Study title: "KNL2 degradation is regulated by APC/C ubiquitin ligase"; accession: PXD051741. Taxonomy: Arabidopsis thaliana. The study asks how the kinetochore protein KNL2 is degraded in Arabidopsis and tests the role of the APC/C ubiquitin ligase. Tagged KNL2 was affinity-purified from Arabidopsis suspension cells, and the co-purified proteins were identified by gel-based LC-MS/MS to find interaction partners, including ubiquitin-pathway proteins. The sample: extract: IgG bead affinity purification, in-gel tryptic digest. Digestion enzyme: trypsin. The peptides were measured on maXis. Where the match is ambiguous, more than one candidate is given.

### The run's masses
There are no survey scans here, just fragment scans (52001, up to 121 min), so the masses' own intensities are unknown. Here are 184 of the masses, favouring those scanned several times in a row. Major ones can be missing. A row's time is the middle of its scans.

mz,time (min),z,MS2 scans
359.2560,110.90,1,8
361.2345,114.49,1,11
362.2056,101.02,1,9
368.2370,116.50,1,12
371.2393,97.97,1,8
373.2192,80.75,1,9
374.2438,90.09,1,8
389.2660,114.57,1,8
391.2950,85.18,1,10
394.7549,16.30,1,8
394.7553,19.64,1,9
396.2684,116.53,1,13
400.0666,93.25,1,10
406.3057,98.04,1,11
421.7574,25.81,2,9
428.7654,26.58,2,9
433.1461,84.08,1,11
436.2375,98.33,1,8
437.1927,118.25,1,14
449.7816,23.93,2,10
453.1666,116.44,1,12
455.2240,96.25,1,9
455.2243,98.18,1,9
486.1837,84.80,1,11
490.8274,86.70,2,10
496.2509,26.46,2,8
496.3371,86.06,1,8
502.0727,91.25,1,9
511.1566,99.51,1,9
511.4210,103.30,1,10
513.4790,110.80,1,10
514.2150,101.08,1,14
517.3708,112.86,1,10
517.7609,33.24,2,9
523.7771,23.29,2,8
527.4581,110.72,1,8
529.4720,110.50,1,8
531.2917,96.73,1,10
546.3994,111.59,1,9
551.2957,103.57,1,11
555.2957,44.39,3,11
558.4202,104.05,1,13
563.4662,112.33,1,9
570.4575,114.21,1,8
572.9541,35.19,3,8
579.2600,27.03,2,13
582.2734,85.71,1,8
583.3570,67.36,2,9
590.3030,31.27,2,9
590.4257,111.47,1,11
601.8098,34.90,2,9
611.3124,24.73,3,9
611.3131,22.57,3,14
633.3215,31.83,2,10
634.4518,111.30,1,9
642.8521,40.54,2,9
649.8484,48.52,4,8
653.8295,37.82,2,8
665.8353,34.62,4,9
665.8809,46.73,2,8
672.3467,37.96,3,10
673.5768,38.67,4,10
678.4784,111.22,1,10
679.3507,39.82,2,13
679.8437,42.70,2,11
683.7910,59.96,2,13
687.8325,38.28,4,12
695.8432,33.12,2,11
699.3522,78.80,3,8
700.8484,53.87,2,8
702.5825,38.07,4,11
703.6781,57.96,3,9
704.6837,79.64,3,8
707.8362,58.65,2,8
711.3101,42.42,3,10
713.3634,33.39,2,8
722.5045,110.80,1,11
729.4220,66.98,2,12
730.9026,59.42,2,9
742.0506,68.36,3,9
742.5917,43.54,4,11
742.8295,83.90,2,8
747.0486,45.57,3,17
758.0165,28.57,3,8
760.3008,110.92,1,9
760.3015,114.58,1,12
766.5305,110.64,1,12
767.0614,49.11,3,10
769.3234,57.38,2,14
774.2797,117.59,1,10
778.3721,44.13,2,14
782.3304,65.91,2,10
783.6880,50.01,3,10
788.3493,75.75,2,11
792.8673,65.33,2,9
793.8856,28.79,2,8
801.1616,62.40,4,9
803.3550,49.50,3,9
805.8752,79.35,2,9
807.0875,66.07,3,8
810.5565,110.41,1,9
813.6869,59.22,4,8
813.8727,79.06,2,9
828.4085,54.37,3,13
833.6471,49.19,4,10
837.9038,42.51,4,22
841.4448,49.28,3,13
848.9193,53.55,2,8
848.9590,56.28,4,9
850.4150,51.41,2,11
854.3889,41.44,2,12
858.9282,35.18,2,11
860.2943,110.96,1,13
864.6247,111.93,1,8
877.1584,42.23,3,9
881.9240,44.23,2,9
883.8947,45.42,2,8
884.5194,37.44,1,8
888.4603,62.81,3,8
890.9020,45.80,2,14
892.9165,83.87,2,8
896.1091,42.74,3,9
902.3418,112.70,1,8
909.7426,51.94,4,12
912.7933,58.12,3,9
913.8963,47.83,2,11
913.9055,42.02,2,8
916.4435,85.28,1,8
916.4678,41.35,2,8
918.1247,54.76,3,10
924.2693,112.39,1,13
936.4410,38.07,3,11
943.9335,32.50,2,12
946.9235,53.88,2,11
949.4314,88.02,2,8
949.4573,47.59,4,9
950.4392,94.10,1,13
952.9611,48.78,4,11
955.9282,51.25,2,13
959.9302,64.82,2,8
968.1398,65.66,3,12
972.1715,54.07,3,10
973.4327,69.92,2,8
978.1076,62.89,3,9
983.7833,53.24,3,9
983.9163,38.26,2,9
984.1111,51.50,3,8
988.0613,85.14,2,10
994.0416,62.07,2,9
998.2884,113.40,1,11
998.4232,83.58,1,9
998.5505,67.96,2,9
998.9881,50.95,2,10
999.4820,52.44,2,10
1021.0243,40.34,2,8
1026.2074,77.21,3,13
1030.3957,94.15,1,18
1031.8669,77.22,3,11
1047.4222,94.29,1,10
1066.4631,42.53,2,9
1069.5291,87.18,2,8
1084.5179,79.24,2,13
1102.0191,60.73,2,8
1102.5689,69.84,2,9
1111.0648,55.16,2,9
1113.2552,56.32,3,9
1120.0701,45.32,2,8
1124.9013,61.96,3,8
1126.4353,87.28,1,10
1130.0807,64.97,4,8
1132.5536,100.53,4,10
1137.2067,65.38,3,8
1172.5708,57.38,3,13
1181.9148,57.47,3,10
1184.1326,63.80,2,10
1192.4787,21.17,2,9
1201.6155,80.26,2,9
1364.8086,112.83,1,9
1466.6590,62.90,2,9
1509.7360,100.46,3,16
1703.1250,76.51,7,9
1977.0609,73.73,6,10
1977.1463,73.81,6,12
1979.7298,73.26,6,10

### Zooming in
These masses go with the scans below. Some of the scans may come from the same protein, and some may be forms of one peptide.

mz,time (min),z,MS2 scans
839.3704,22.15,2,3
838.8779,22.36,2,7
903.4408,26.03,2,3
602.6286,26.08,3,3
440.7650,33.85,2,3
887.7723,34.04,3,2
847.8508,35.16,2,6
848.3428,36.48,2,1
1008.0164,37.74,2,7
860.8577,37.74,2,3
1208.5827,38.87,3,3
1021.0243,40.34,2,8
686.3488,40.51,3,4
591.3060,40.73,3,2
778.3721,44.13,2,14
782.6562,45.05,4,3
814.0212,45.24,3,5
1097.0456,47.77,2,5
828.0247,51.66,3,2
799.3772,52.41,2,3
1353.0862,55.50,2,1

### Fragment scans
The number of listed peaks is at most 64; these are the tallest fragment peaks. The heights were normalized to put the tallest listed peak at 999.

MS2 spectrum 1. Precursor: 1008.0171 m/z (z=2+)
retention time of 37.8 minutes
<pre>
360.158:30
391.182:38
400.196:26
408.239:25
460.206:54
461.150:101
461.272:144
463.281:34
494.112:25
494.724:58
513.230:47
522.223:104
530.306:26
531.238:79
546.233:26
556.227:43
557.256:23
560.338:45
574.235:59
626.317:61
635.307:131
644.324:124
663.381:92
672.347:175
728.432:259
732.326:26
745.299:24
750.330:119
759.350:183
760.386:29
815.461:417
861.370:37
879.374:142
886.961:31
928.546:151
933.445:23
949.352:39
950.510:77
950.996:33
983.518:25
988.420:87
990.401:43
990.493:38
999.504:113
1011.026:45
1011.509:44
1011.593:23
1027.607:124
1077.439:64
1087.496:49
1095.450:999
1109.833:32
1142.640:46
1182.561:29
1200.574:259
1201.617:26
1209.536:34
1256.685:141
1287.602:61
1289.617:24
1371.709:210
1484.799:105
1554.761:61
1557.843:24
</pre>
Annotated peaks: y5 461.272, y6 560.338, y8 728.432, y9 815.461, y10 928.546, y11 1027.607, y12 1142.640, y13 1256.685, y14 1371.709, y15 1484.799, y19 2+ 950.510, b4 460.206, b5 531.238, b6 644.324, b7 759.350, b9 988.420, b10 1087.496, b11 1200.574, b12 1287.602, b15 1554.761, b5-H2O 513.230, b6-H2O 626.317, b11-H2O 1182.561, b12-H2O 2+ 635.307, precursor-NH3 2+ 999.504
Top hit: DKSEAIDNDVISPAVGSGIK (firm)

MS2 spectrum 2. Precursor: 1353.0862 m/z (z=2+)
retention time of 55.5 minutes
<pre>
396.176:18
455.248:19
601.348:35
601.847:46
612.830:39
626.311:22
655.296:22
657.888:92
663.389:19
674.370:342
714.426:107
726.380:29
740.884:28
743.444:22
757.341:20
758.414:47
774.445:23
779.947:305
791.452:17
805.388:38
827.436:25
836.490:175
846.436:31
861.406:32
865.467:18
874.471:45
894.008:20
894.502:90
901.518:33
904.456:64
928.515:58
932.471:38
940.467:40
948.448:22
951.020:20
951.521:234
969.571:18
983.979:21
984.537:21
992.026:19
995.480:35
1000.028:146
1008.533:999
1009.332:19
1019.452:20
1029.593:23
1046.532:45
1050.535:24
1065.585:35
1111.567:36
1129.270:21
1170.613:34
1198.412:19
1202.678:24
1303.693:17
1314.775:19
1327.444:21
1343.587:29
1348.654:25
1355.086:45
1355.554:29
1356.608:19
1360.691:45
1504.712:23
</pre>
Annotated peaks: y6 674.370, y13 1360.691, y18 2+ 948.448, b10 1198.412
Top hit: [+42.0106]-VC[+57.0215]NSC[+57.0215]FEGDSFGTDVNTVPSTIEK (speculative)

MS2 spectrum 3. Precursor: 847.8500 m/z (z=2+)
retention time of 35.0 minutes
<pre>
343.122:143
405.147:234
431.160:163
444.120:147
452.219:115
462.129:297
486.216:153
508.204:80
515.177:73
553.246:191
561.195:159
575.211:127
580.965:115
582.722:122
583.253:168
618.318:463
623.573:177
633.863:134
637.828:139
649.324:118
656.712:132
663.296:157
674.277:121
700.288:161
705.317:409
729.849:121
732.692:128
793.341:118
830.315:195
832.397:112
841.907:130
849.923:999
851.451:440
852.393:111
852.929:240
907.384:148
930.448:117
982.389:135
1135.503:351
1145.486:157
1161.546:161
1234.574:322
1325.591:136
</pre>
Annotated peaks: y6 793.341, y7 907.384, b4 462.129, b5 561.195, b6 674.277, b4-H2O 444.120
Top hit: DGC[+57.0215]EVINNEDSEWK (good)

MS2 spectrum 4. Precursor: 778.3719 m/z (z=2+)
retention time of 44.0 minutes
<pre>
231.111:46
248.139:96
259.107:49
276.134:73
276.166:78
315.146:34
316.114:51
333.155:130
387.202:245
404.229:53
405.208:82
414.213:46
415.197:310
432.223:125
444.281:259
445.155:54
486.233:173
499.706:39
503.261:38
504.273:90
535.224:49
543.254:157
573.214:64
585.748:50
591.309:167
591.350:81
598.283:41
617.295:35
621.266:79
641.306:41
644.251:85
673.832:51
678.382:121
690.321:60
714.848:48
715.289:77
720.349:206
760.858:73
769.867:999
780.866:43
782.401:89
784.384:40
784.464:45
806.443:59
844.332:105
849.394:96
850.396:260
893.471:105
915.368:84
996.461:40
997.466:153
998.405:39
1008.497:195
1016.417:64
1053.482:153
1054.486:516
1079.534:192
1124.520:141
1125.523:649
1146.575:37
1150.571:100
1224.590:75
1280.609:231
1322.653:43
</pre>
Annotated peaks: y2 276.166, y3 405.208, y4 504.273, y5 591.309, y6 720.349, y7 849.394, y8 996.461, y9 1053.482, y10 1124.520, y12 1280.609, b2 276.134, b3 333.155, b4 432.223, b5 503.261, y3-H2O 387.202, b2-NH3 259.107, b3-H2O 315.146, b4-H2O 414.213, b4-NH3 415.197, b5-NH3 486.233, b6-NH3 543.254, b7-NH3 690.321, a2 248.139, a4 404.229
Top hit: QFGVAGFEESVETR (firm)

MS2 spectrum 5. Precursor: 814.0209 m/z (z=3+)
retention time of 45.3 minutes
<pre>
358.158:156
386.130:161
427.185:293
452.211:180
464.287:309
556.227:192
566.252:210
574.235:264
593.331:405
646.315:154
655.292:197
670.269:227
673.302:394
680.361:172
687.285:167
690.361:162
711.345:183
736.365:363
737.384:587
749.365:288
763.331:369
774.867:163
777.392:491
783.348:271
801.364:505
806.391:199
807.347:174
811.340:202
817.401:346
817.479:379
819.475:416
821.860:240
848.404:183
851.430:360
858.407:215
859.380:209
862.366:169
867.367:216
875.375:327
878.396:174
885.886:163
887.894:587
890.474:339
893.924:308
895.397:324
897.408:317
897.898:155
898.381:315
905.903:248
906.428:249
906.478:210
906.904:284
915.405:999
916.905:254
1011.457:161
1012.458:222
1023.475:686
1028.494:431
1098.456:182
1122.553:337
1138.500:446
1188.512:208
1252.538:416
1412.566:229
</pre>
Annotated peaks: y4 464.287, y5 593.331, y6 680.361, y7 737.384, y8 851.430, y10 1023.475, y11 1138.500, y12 1252.538, y13 1412.566, y14 2+ 763.331, b3 358.158, b5 574.235, b6 673.302, b7 801.364, b8 915.405, b9 1028.494, b10 1188.512, y15-H2O 2+ 811.340, y16-H2O 2+ 875.375, b4-H2O 427.185, b5-H2O 556.227, b6-H2O 655.292, b7-H2O 783.348, b8-H2O 897.408, b8-NH3 898.381, b9-NH3 1011.457
Top hit: LDESEVQNLC[+57.0215]NDGDNGSEGFIK (firm)

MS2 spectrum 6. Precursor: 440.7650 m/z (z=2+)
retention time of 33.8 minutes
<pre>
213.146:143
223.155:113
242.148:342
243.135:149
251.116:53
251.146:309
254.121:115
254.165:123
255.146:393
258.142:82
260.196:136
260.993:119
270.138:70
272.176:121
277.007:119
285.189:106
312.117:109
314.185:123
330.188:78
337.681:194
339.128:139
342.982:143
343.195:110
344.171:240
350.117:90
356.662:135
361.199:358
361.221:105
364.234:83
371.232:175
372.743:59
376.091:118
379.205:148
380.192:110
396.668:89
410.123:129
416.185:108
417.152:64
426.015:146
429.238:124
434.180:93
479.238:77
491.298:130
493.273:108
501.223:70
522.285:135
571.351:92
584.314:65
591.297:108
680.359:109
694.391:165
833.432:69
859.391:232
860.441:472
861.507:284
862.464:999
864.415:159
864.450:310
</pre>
Annotated peaks: y2 260.196, b2 243.135, b3 380.192, b4 493.273, y3-NH3 371.232
Top hit: [+42.0106]-SLHLQIK (speculative)

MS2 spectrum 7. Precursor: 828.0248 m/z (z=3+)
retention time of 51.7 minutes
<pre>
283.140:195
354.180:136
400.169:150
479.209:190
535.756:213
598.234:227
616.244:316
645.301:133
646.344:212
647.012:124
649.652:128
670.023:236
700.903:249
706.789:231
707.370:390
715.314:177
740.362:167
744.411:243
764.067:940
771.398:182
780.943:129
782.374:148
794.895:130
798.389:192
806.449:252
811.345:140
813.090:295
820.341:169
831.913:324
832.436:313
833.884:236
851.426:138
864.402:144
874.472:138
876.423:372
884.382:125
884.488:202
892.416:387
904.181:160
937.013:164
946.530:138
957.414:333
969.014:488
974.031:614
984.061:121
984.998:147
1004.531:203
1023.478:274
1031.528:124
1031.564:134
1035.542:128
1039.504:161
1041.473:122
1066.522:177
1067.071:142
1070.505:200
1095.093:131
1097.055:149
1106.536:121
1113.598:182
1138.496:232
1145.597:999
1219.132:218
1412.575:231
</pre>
Annotated peaks: y8 851.426, y10 1023.478, y11 1138.496, y13 1412.575, y13 2+ 706.789, y15 2+ 820.341, y16 2+ 884.382, b3 400.169, b5 616.244, b6 715.314, b8 957.414, b9 1070.505, y15-H2O 2+ 811.345, b5-H2O 598.234
Top hit: [+42.0106]-LDESEVQNLC[+57.0215]NDGDNGSEGFIK (speculative)

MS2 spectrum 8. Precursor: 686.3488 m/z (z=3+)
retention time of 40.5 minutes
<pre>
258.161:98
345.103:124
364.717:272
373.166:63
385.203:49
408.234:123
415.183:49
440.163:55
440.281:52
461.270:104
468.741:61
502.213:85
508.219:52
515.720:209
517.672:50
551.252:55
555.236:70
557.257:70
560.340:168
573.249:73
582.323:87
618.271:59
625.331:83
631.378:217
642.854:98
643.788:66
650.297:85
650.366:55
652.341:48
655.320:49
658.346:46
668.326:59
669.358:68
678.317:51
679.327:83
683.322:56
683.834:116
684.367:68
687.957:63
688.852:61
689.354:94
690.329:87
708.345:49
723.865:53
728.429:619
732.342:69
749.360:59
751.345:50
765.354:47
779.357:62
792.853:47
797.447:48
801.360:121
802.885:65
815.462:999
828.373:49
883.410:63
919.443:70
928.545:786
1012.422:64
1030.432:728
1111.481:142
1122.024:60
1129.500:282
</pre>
Relative to scan 1, the neutral mass is about 42.00 Da heavier. The peaks in common include scan 1's y5, y6, y8, y9 and y10. Shifted by that mass: that scan's b4 to 502.213, b5 to 573.249, b7 to 801.360, b9 to 1030.432, b10 to 1129.500.
Annotated peaks: y5 461.270, y6 560.340, y7 631.378, y8 728.429, y8 2+ 364.717, y9 815.462, y9 2+ 408.234, y10 928.545, b4 502.213, b5 573.249, b7 801.360, b9 1030.432, b9 2+ 515.720, b10 1129.500, b14 2+ 749.360, y9-H2O 797.447, b5-H2O 555.236, b6-H2O 668.326, b9-H2O 1012.422, b10-H2O 1111.481, int. DND 345.103
Top hit: [+42.0106]-DKSEAIDNDVISPAVGSGIK (fair)

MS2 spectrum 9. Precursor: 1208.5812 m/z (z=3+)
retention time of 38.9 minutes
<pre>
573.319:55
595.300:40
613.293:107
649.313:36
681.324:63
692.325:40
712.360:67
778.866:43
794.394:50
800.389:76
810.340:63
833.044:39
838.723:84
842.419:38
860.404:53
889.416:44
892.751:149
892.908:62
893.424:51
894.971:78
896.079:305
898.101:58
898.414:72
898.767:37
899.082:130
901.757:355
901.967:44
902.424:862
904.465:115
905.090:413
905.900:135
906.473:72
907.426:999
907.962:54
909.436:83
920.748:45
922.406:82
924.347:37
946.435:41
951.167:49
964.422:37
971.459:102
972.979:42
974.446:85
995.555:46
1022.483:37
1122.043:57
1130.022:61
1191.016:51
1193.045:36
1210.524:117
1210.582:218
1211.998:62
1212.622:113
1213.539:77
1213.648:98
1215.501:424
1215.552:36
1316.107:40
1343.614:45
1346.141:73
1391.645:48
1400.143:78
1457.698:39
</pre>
Annotated peaks: y6 613.293, y7 712.360, y10 995.555, b8 810.340, b14 2+ 692.325, b20 2+ 971.459, b23 2+ 1130.022, b27 2+ 1343.614, b28 2+ 1400.143, b19-H2O 2+ 905.900, b28-NH3 2+ 1391.645
Top hit: HTGADNVDKVTSASATGESLTSEQQNGLLVTTASPH (good)

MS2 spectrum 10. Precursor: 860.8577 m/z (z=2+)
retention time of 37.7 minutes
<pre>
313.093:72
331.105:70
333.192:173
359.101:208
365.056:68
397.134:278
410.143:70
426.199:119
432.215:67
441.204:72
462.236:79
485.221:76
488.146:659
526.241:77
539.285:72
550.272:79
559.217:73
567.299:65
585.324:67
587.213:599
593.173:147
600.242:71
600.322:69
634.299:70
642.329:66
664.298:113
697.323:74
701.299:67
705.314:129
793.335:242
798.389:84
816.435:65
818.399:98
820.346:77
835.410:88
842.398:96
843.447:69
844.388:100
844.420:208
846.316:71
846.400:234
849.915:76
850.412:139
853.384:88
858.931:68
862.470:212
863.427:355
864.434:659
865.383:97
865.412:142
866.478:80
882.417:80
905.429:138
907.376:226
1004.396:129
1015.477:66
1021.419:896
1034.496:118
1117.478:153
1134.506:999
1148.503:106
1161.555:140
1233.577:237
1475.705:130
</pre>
Relative to scan 3, this peptide measures about 26.02 Da heavier. Recurring here: scan 3's y6 and y7. Moved by the same mass: scan 3's b4 to 488.146, b5 to 587.213.
Annotated peaks: y2 333.192, y3 462.236, y5 664.298, y6 793.335, y7 907.376, y8 1021.419, y9 1134.506, y10 1233.577, b3 359.101, b4 488.146, b5 587.213, y8-NH3 1004.396, y9-NH3 1117.478, a3 331.105, a5 559.217
Top hit: [+26.0157]-DGC[+57.0215]EVINNEDSEWK (good)

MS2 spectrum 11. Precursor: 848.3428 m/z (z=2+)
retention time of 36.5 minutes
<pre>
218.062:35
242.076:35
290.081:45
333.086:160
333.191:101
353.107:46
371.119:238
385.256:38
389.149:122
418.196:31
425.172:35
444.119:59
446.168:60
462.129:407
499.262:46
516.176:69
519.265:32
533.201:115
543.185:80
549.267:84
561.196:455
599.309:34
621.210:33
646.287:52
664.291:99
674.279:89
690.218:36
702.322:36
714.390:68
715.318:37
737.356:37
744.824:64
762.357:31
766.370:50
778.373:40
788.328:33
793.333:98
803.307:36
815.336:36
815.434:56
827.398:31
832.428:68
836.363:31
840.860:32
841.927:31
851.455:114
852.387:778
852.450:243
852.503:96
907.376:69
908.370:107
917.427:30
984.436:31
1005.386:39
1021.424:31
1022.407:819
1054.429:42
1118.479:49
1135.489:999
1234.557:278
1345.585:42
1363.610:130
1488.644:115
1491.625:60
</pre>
Relative to scan 3, this peptide measures about 0.99 Da heavier. The peaks in common include scan 3's b4, b5, b6 and y6. Moved by the same mass: scan 3's y7 to 908.370.
Annotated peaks: y2 333.191, y4 549.267, y5 664.291, y6 793.333, y7 908.370, y8 1022.407, y9 1135.489, y10 1234.557, y11 1363.610, b3 333.086, b4 462.129, b5 561.196, b6 674.279, b7 788.328, y5-H2O 646.287, y7-NH3 2+ 446.168, y8-NH3 1005.386, y11-H2O 1345.585, b4-H2O 444.119, b5-H2O 543.185, a5 533.201, int. C[+57.0215]E 290.081, int. C[+57.0215]EV 389.149
Top hit: DGC[+57.0215]EVINN[+0.9840]EDSEWK (good) / DGC[+57.0215]EVIN[+0.9840]NEDSEWK (speculative)
Positional isomers that this scan does not fully resolve.

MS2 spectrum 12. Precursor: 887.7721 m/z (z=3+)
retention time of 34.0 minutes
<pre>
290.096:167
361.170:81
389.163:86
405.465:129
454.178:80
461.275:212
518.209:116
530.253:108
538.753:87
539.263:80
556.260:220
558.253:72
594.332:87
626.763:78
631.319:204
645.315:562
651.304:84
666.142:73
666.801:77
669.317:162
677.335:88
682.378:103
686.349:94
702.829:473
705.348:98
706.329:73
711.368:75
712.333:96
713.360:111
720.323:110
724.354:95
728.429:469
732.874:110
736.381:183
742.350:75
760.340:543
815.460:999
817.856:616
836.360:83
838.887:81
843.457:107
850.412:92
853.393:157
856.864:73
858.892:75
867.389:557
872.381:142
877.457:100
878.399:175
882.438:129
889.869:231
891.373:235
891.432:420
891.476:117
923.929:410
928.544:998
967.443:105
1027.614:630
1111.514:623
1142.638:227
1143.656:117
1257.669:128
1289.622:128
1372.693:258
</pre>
Against scan 1, the neutral mass is about 646.27 Da heavier. The peaks in common include scan 1's y5, y8, y9, y10, y11 and y12.
Annotated peaks: y5 461.275, y8 728.429, y9 815.460, y10 928.544, y11 1027.614, y12 1142.638, y13 1257.669, y14 1372.693, b3 290.096, b4 389.163, b5 518.209, b12 1289.622, b12 2+ 645.315, b13 2+ 702.829, b14 2+ 760.340, b15 2+ 817.856, b16 2+ 867.389, b17 2+ 923.929, b18 2+ 967.443, a4 361.170
Top hit: SSDVEKDKSEAIDN[+0.9840]DVISPAVGSGIK (good)

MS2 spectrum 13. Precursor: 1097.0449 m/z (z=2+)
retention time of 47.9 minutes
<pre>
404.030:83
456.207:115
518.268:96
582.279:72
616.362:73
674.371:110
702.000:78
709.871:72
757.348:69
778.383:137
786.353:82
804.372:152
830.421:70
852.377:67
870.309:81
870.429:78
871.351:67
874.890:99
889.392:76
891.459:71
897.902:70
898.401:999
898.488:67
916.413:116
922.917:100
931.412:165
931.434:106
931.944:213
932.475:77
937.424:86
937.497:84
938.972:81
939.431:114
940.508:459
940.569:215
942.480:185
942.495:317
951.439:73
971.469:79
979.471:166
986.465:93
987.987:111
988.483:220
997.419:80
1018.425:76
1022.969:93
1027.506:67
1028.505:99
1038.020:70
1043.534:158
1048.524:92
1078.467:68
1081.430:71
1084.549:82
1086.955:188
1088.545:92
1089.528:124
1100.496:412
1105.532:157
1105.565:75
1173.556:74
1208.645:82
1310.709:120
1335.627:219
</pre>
Annotated peaks: y6 616.362, y10 1088.545, b9 804.372, b12 1105.532, b9-H2O 786.353, b11-H2O 986.465
Top hit: VTSASATGESLTSEQQNGLLVT (tentative)

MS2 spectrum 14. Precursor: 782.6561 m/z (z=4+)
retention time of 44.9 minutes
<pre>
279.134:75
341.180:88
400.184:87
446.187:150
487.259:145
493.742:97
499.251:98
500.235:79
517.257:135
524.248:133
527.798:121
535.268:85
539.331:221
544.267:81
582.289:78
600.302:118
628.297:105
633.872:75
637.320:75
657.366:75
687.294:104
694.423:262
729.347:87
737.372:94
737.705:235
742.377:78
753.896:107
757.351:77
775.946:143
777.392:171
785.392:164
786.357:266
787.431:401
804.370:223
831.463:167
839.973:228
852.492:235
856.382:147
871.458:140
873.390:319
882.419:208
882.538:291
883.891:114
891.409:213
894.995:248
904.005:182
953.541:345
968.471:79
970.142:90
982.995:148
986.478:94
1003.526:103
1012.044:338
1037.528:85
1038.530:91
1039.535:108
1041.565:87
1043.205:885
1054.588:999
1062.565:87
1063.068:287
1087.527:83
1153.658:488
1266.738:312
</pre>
Annotated peaks: y6 694.423, y8 852.492, y9 953.541, y10 1054.588, y10 2+ 527.798, y11 1153.658, y12 1266.738, y12 2+ 633.872, y15 2+ 775.946, y16 2+ 839.973, y17 2+ 904.005, y19 2+ 1012.044, y20 2+ 1062.565, b6 517.257, b9 804.370, b10 891.409, y16-NH3 2+ 831.463, y17-H2O 2+ 894.995, y19-NH3 2+ 1003.526, b4-H2O 341.180, b6-H2O 499.251, b7-H2O 600.302, b9-H2O 786.357, b10-H2O 873.390, b11-H2O 986.478, b12-H2O 1087.527, precursor 3+ 1043.205, int. TSEQ 446.187
Top hit: VTSASATGESLTSEQQNGLLVTTASPHSLLK (good)

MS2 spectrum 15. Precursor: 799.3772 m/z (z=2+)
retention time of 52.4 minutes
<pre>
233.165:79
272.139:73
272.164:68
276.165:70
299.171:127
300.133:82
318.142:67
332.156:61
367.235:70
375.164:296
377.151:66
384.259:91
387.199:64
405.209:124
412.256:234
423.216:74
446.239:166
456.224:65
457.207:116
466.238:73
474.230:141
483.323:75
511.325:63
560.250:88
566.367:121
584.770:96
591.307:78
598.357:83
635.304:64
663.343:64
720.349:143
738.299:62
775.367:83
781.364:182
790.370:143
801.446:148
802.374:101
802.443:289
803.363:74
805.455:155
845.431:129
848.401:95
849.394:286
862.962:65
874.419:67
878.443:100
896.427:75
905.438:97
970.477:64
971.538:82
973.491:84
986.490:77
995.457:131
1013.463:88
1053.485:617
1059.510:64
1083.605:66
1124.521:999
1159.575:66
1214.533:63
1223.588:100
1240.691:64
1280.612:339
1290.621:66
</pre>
Compared with scan 4, this peptide measures about 42.01 Da heavier. Recurring here: scan 4's y2, y3, y5, y6, y7, y9, y10 and y12. Shifted by that mass: scan 4's b2 to 318.142, b3 to 375.164, b4 to 474.230.
Annotated peaks: y2 276.165, y3 405.209, y5 591.307, y6 720.349, y7 849.394, y9 1053.485, y10 1124.521, y11 1223.588, y12 1280.612, b2 318.142, b3 375.164, b4 474.230, y3-H2O 387.199, b2-H2O 300.133, b4-H2O 456.224, b4-NH3 457.207, a4 446.239, precursor-H2O 2+ 790.370
Top hit: [+42.0106]-QFGVAGFEESVETR (good)

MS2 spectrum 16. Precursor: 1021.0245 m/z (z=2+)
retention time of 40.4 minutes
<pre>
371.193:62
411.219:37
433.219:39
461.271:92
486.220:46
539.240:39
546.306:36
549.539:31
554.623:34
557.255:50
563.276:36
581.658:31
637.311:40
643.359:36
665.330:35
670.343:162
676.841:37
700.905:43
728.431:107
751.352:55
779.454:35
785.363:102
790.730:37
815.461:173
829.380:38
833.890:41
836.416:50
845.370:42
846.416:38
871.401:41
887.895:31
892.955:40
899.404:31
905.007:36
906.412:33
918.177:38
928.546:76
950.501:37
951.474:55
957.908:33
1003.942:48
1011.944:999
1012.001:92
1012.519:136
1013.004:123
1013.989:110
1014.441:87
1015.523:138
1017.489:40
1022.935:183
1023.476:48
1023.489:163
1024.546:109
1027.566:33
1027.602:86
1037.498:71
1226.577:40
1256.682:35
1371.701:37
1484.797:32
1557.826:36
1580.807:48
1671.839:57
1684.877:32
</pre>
Compared with scan 1, the neutral mass is about 26.01 Da heavier. Recurring here: scan 1's y8, y9, y10, y11, y13, y14, y15 and y19 2+. Shifted by that mass: that scan's b4 to 486.220, b5 to 557.255, b6 to 670.343, b7 to 785.363, b9 to 1014.441.
Annotated peaks: y5 461.271, y8 728.431, y9 815.461, y10 928.546, y11 1027.602, y13 1256.682, y14 1371.701, y15 1484.797, y17 1684.877, y19 2+ 950.501, b4 486.220, b5 557.255, b6 670.343, b7 785.363, b8 899.404, b9 1014.441, b11 1226.577, b15 1580.807, b5-H2O 539.240, precursor-H2O 2+ 1012.001, precursor-NH3 2+ 1012.519
Top hit: [+26.0157]-DKSEAIDNDVISPAVGSGIK (good)

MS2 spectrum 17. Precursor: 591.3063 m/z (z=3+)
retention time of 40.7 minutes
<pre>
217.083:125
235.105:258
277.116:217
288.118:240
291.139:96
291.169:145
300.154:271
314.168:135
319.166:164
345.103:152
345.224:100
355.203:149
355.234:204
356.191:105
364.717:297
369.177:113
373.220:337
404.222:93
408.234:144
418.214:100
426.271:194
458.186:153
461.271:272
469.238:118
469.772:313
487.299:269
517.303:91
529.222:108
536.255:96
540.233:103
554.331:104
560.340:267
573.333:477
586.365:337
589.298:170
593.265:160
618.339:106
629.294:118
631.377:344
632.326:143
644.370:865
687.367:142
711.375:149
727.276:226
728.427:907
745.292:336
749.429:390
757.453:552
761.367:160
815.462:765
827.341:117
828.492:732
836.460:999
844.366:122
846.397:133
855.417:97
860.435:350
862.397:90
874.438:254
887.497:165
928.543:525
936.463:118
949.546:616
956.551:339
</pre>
Relative to scan 1, the neutral mass is about 243.12 Da lighter. The peaks in common include that scan's y5, y6, y8, y9 and y10. Moved by the same mass: scan 1's b4 to 217.083 (b2 here), b5 to 288.118 (b3 here), b9 to 745.292 (b7 here), b10 to 844.366 (b8 here).
Annotated peaks: y5 461.271, y6 560.340, y7 631.377, y8 728.427, y8 2+ 364.717, y9 815.462, y9 2+ 408.234, y10 928.543, b2 217.083, b3 288.118, b7 745.292, b8 844.366, b8-NH3 827.341, int. AID 300.154, int. EAI 314.168, int. DND 345.103, int. IDND 458.186, int. PAVGSG 469.238
Top hit: SEAIDNDVISPAVGSGIK (firm)

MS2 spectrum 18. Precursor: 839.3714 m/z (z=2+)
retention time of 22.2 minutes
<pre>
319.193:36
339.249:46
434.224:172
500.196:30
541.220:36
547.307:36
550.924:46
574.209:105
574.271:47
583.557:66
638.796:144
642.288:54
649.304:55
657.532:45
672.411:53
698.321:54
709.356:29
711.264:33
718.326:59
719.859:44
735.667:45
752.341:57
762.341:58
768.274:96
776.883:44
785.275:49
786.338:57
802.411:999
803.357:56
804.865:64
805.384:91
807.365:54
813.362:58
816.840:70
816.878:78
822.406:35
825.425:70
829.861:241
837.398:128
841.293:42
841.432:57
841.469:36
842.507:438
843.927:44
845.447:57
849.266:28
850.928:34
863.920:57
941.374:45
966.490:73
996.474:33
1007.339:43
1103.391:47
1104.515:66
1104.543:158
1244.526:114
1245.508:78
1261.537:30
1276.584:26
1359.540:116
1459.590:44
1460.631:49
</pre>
Annotated peaks: y3 319.193, y4 434.224, y5 547.307, y10 1104.543, y12 1276.584, y12 2+ 638.796, b6 574.209, b7 711.264, b12 1244.526, b13 1359.540
Top hit: TANDGDHGSEFLN[+0.9840]TAK (tentative)

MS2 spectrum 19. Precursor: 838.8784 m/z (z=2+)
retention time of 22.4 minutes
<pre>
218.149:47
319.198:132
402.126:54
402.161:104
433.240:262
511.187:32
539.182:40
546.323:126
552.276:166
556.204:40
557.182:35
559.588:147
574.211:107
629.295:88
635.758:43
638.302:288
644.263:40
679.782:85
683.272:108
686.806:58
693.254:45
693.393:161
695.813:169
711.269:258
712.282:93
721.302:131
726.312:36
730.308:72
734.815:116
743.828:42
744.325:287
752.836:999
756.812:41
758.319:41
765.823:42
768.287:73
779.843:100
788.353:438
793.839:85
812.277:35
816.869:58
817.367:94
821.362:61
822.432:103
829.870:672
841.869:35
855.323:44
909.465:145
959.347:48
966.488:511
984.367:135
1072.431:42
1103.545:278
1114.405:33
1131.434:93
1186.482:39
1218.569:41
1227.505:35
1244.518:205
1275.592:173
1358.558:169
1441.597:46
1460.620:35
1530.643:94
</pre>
Annotated peaks: y2 218.149, y3 319.198, y4 433.240, y5 546.323, y6 693.393, y7 822.432, y8 909.465, y9 966.488, y10 1103.545, y10 2+ 552.276, y11 1218.569, y12 1275.592, y12 2+ 638.302, y13 2+ 695.813, y14 2+ 752.836, y15 2+ 788.353, b4 402.161, b6 574.211, b7 711.269, b8 768.287, b9 855.323, b10 984.367, b11 1131.434, b12 1244.518, b13 1358.558, b13 2+ 679.782, b14 2+ 730.308, b15 1530.643, b15 2+ 765.823, y12-H2O 2+ 629.295, y13-H2O 2+ 686.806, y14-H2O 2+ 743.828, y14-NH3 2+ 744.325, y15-NH3 2+ 779.843, b6-H2O 556.204, b6-NH3 557.182, b7-H2O 693.254, b11-NH3 1114.405, b14-H2O 1441.597, b14-H2O 2+ 721.302, b15-H2O 2+ 756.812, a7 683.272, precursor-H2O 2+ 829.870, int. NDGD 402.126
Top hit: TANDGDHGSEFLNTAK (firm)

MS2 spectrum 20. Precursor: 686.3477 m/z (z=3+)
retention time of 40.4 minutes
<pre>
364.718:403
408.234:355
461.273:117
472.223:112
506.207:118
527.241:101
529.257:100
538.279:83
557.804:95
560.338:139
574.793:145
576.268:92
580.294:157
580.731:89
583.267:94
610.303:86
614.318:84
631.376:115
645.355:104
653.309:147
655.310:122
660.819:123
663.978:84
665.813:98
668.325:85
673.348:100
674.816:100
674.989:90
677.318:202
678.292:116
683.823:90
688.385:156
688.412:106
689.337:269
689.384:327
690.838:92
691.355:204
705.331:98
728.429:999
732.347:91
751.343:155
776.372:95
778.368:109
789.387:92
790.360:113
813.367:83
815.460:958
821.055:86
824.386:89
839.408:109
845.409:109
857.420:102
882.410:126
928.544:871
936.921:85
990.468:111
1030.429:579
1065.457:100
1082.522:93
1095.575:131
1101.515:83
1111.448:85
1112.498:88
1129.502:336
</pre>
Annotated peaks: nothing assigned
Top hit: unknown

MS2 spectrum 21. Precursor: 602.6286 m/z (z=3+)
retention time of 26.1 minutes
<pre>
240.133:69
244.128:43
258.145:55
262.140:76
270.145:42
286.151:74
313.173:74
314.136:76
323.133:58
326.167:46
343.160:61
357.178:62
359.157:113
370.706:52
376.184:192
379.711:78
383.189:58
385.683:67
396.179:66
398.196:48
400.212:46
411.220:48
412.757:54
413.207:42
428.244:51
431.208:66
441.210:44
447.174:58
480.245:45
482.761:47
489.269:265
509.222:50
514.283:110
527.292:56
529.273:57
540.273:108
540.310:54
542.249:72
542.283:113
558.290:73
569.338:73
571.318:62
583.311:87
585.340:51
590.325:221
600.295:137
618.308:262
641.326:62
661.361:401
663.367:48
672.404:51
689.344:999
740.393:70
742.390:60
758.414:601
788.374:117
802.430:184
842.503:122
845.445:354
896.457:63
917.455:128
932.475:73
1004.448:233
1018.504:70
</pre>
Annotated peaks: y2 262.140, y3 376.184, y4 489.269, y5 618.308, y6 689.344, y7 802.430, y8 917.455, y9 1018.504, b2 258.145, b5 558.290, b7 788.374, b9 1004.448, y2-H2O 244.128, y3-NH3 359.157, y5-H2O 600.295, b2-H2O 240.133, b4-H2O 441.210, b5-H2O 540.273, b6-H2O 641.326, b7-H2O 2+ 385.683, int. IND 343.160, int. EIN 357.178, int. TETD 447.174
Top hit: EKSNVTETDIAEINDK (firm)

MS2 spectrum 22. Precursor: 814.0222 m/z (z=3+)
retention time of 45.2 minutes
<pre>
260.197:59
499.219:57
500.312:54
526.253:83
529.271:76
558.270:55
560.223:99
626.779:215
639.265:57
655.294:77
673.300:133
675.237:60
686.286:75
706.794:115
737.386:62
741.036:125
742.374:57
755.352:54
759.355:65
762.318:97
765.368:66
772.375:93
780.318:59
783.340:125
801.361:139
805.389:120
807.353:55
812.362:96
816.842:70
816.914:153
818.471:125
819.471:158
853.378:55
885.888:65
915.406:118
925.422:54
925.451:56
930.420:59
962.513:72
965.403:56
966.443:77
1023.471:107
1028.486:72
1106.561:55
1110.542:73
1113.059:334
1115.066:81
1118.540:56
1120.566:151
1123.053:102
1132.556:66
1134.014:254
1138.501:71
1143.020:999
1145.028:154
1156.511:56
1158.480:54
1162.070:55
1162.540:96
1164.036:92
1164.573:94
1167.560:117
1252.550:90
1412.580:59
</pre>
Same precursor as scan 5 and at about the same time. Shared peaks include that scan's b7, b8, b9, y7, y10, y11, y12 and y13.
Annotated peaks: y2 260.197, y7 737.386, y9 966.443, y10 1023.471, y11 1138.501, y12 1252.550, y12 2+ 626.779, y13 1412.580, y13 2+ 706.794, b6 673.300, b7 801.361, b8 915.406, b9 1028.486, y17-NH3 2+ 925.422, b6-H2O 655.294, b7-H2O 783.340
Top hit: LDESEVQNLC[+57.0215]NDGDNGSEGFIK (good)

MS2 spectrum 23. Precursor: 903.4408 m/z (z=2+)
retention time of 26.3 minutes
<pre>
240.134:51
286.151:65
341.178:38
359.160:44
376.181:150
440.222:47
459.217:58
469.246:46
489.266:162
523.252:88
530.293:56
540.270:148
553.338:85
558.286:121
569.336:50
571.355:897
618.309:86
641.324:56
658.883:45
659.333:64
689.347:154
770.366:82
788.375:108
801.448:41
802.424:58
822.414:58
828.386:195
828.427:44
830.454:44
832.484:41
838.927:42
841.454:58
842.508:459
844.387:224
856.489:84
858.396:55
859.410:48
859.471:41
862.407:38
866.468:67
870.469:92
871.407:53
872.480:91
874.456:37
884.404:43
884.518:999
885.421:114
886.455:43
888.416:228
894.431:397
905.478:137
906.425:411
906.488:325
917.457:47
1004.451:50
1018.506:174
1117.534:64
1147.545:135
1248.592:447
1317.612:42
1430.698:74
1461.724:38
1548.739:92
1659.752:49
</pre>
The same neutral mass as scan 21, at another charge and at about the same time. The peaks in common include scan 21's b9, y3, y4, y5, y6, y7, y8 and y9.
Annotated peaks: y3 376.181, y4 489.266, y5 618.309, y6 689.347, y7 802.424, y8 917.457, y9 1018.506, y10 1147.545, y11 1248.592, y14 1548.739, y15 2+ 838.927, b4 459.217, b5 558.286, b6 659.333, b7 788.375, b9 1004.451, b10 1117.534, b12 1317.612, b13 1430.698, b15 1659.752, y3-NH3 359.160, b2-H2O 240.134, b5-H2O 540.270, b6-H2O 641.324, b7-H2O 770.366, b8-H2O 871.407, a5 530.293, precursor-H2O 2+ 894.431
Top hit: EKSNVTETDIAEINDK (firm)

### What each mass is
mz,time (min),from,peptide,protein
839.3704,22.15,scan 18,TANDGDHGSEFLN[+0.9840]TAK (uncertain),"KNL2, if the peptide is right"
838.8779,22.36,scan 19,TANDGDHGSEFLNTAK,KNL2
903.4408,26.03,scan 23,EKSNVTETDIAEINDK,KNL2
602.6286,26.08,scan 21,EKSNVTETDIAEINDK,KNL2
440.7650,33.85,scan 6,[+42.0106]-SLHLQIK (only a guess),"KNL2, if the peptide is right"
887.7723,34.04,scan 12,SSDVEKDKSEAIDN[+0.9840]DVISPAVGSGIK,KNL2
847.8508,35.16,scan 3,DGC[+57.0215]EVINNEDSEWK,KNL2
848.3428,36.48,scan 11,DGC[+57.0215]EVINN[+0.9840]EDSEWK (site uncertain),KNL2
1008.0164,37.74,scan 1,DKSEAIDNDVISPAVGSGIK,KNL2
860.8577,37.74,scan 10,[+26.0157]-DGC[+57.0215]EVINNEDSEWK,KNL2
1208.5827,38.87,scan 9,HTGADNVDKVTSASATGESLTSEQQNGLLVTTASPH,KNL2
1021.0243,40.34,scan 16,[+26.0157]-DKSEAIDNDVISPAVGSGIK,KNL2
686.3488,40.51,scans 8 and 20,[+42.0106]-DKSEAIDNDVISPAVGSGIK (uncertain),"KNL2, if the peptide is right"
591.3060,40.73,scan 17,SEAIDNDVISPAVGSGIK,KNL2
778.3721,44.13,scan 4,QFGVAGFEESVETR,KNL2
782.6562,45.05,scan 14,VTSASATGESLTSEQQNGLLVTTASPHSLLK,KNL2
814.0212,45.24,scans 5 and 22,LDESEVQNLC[+57.0215]NDGDNGSEGFIK,KNL2
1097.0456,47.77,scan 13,VTSASATGESLTSEQQNGLLVT (uncertain),"KNL2, if the peptide is right"
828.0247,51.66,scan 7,[+42.0106]-LDESEVQNLC[+57.0215]NDGDNGSEGFIK (only a guess),"KNL2, if the peptide is right"
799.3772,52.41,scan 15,[+42.0106]-QFGVAGFEESVETR,KNL2
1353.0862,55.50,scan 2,[+42.0106]-VC[+57.0215]NSC[+57.0215]FEGDSFGTDVNTVPSTIEK (only a guess),"KNL2, if the peptide is right"

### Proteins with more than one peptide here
- Scans 1, 3, 4, 5, 9, 10, 11, 12, 14, 15, 16, 17, 19, 21, 22 and 23: 10 peptides of Kinetochore-associated protein KNL-2 homolog (KNL2, F4KCE9). These scans cover residues 37-50, 160-175, 207-222, 229-264 and 267-332 of its 598 residues. Scans 2, 6, 7, 8, 13 and 18 may belong here too.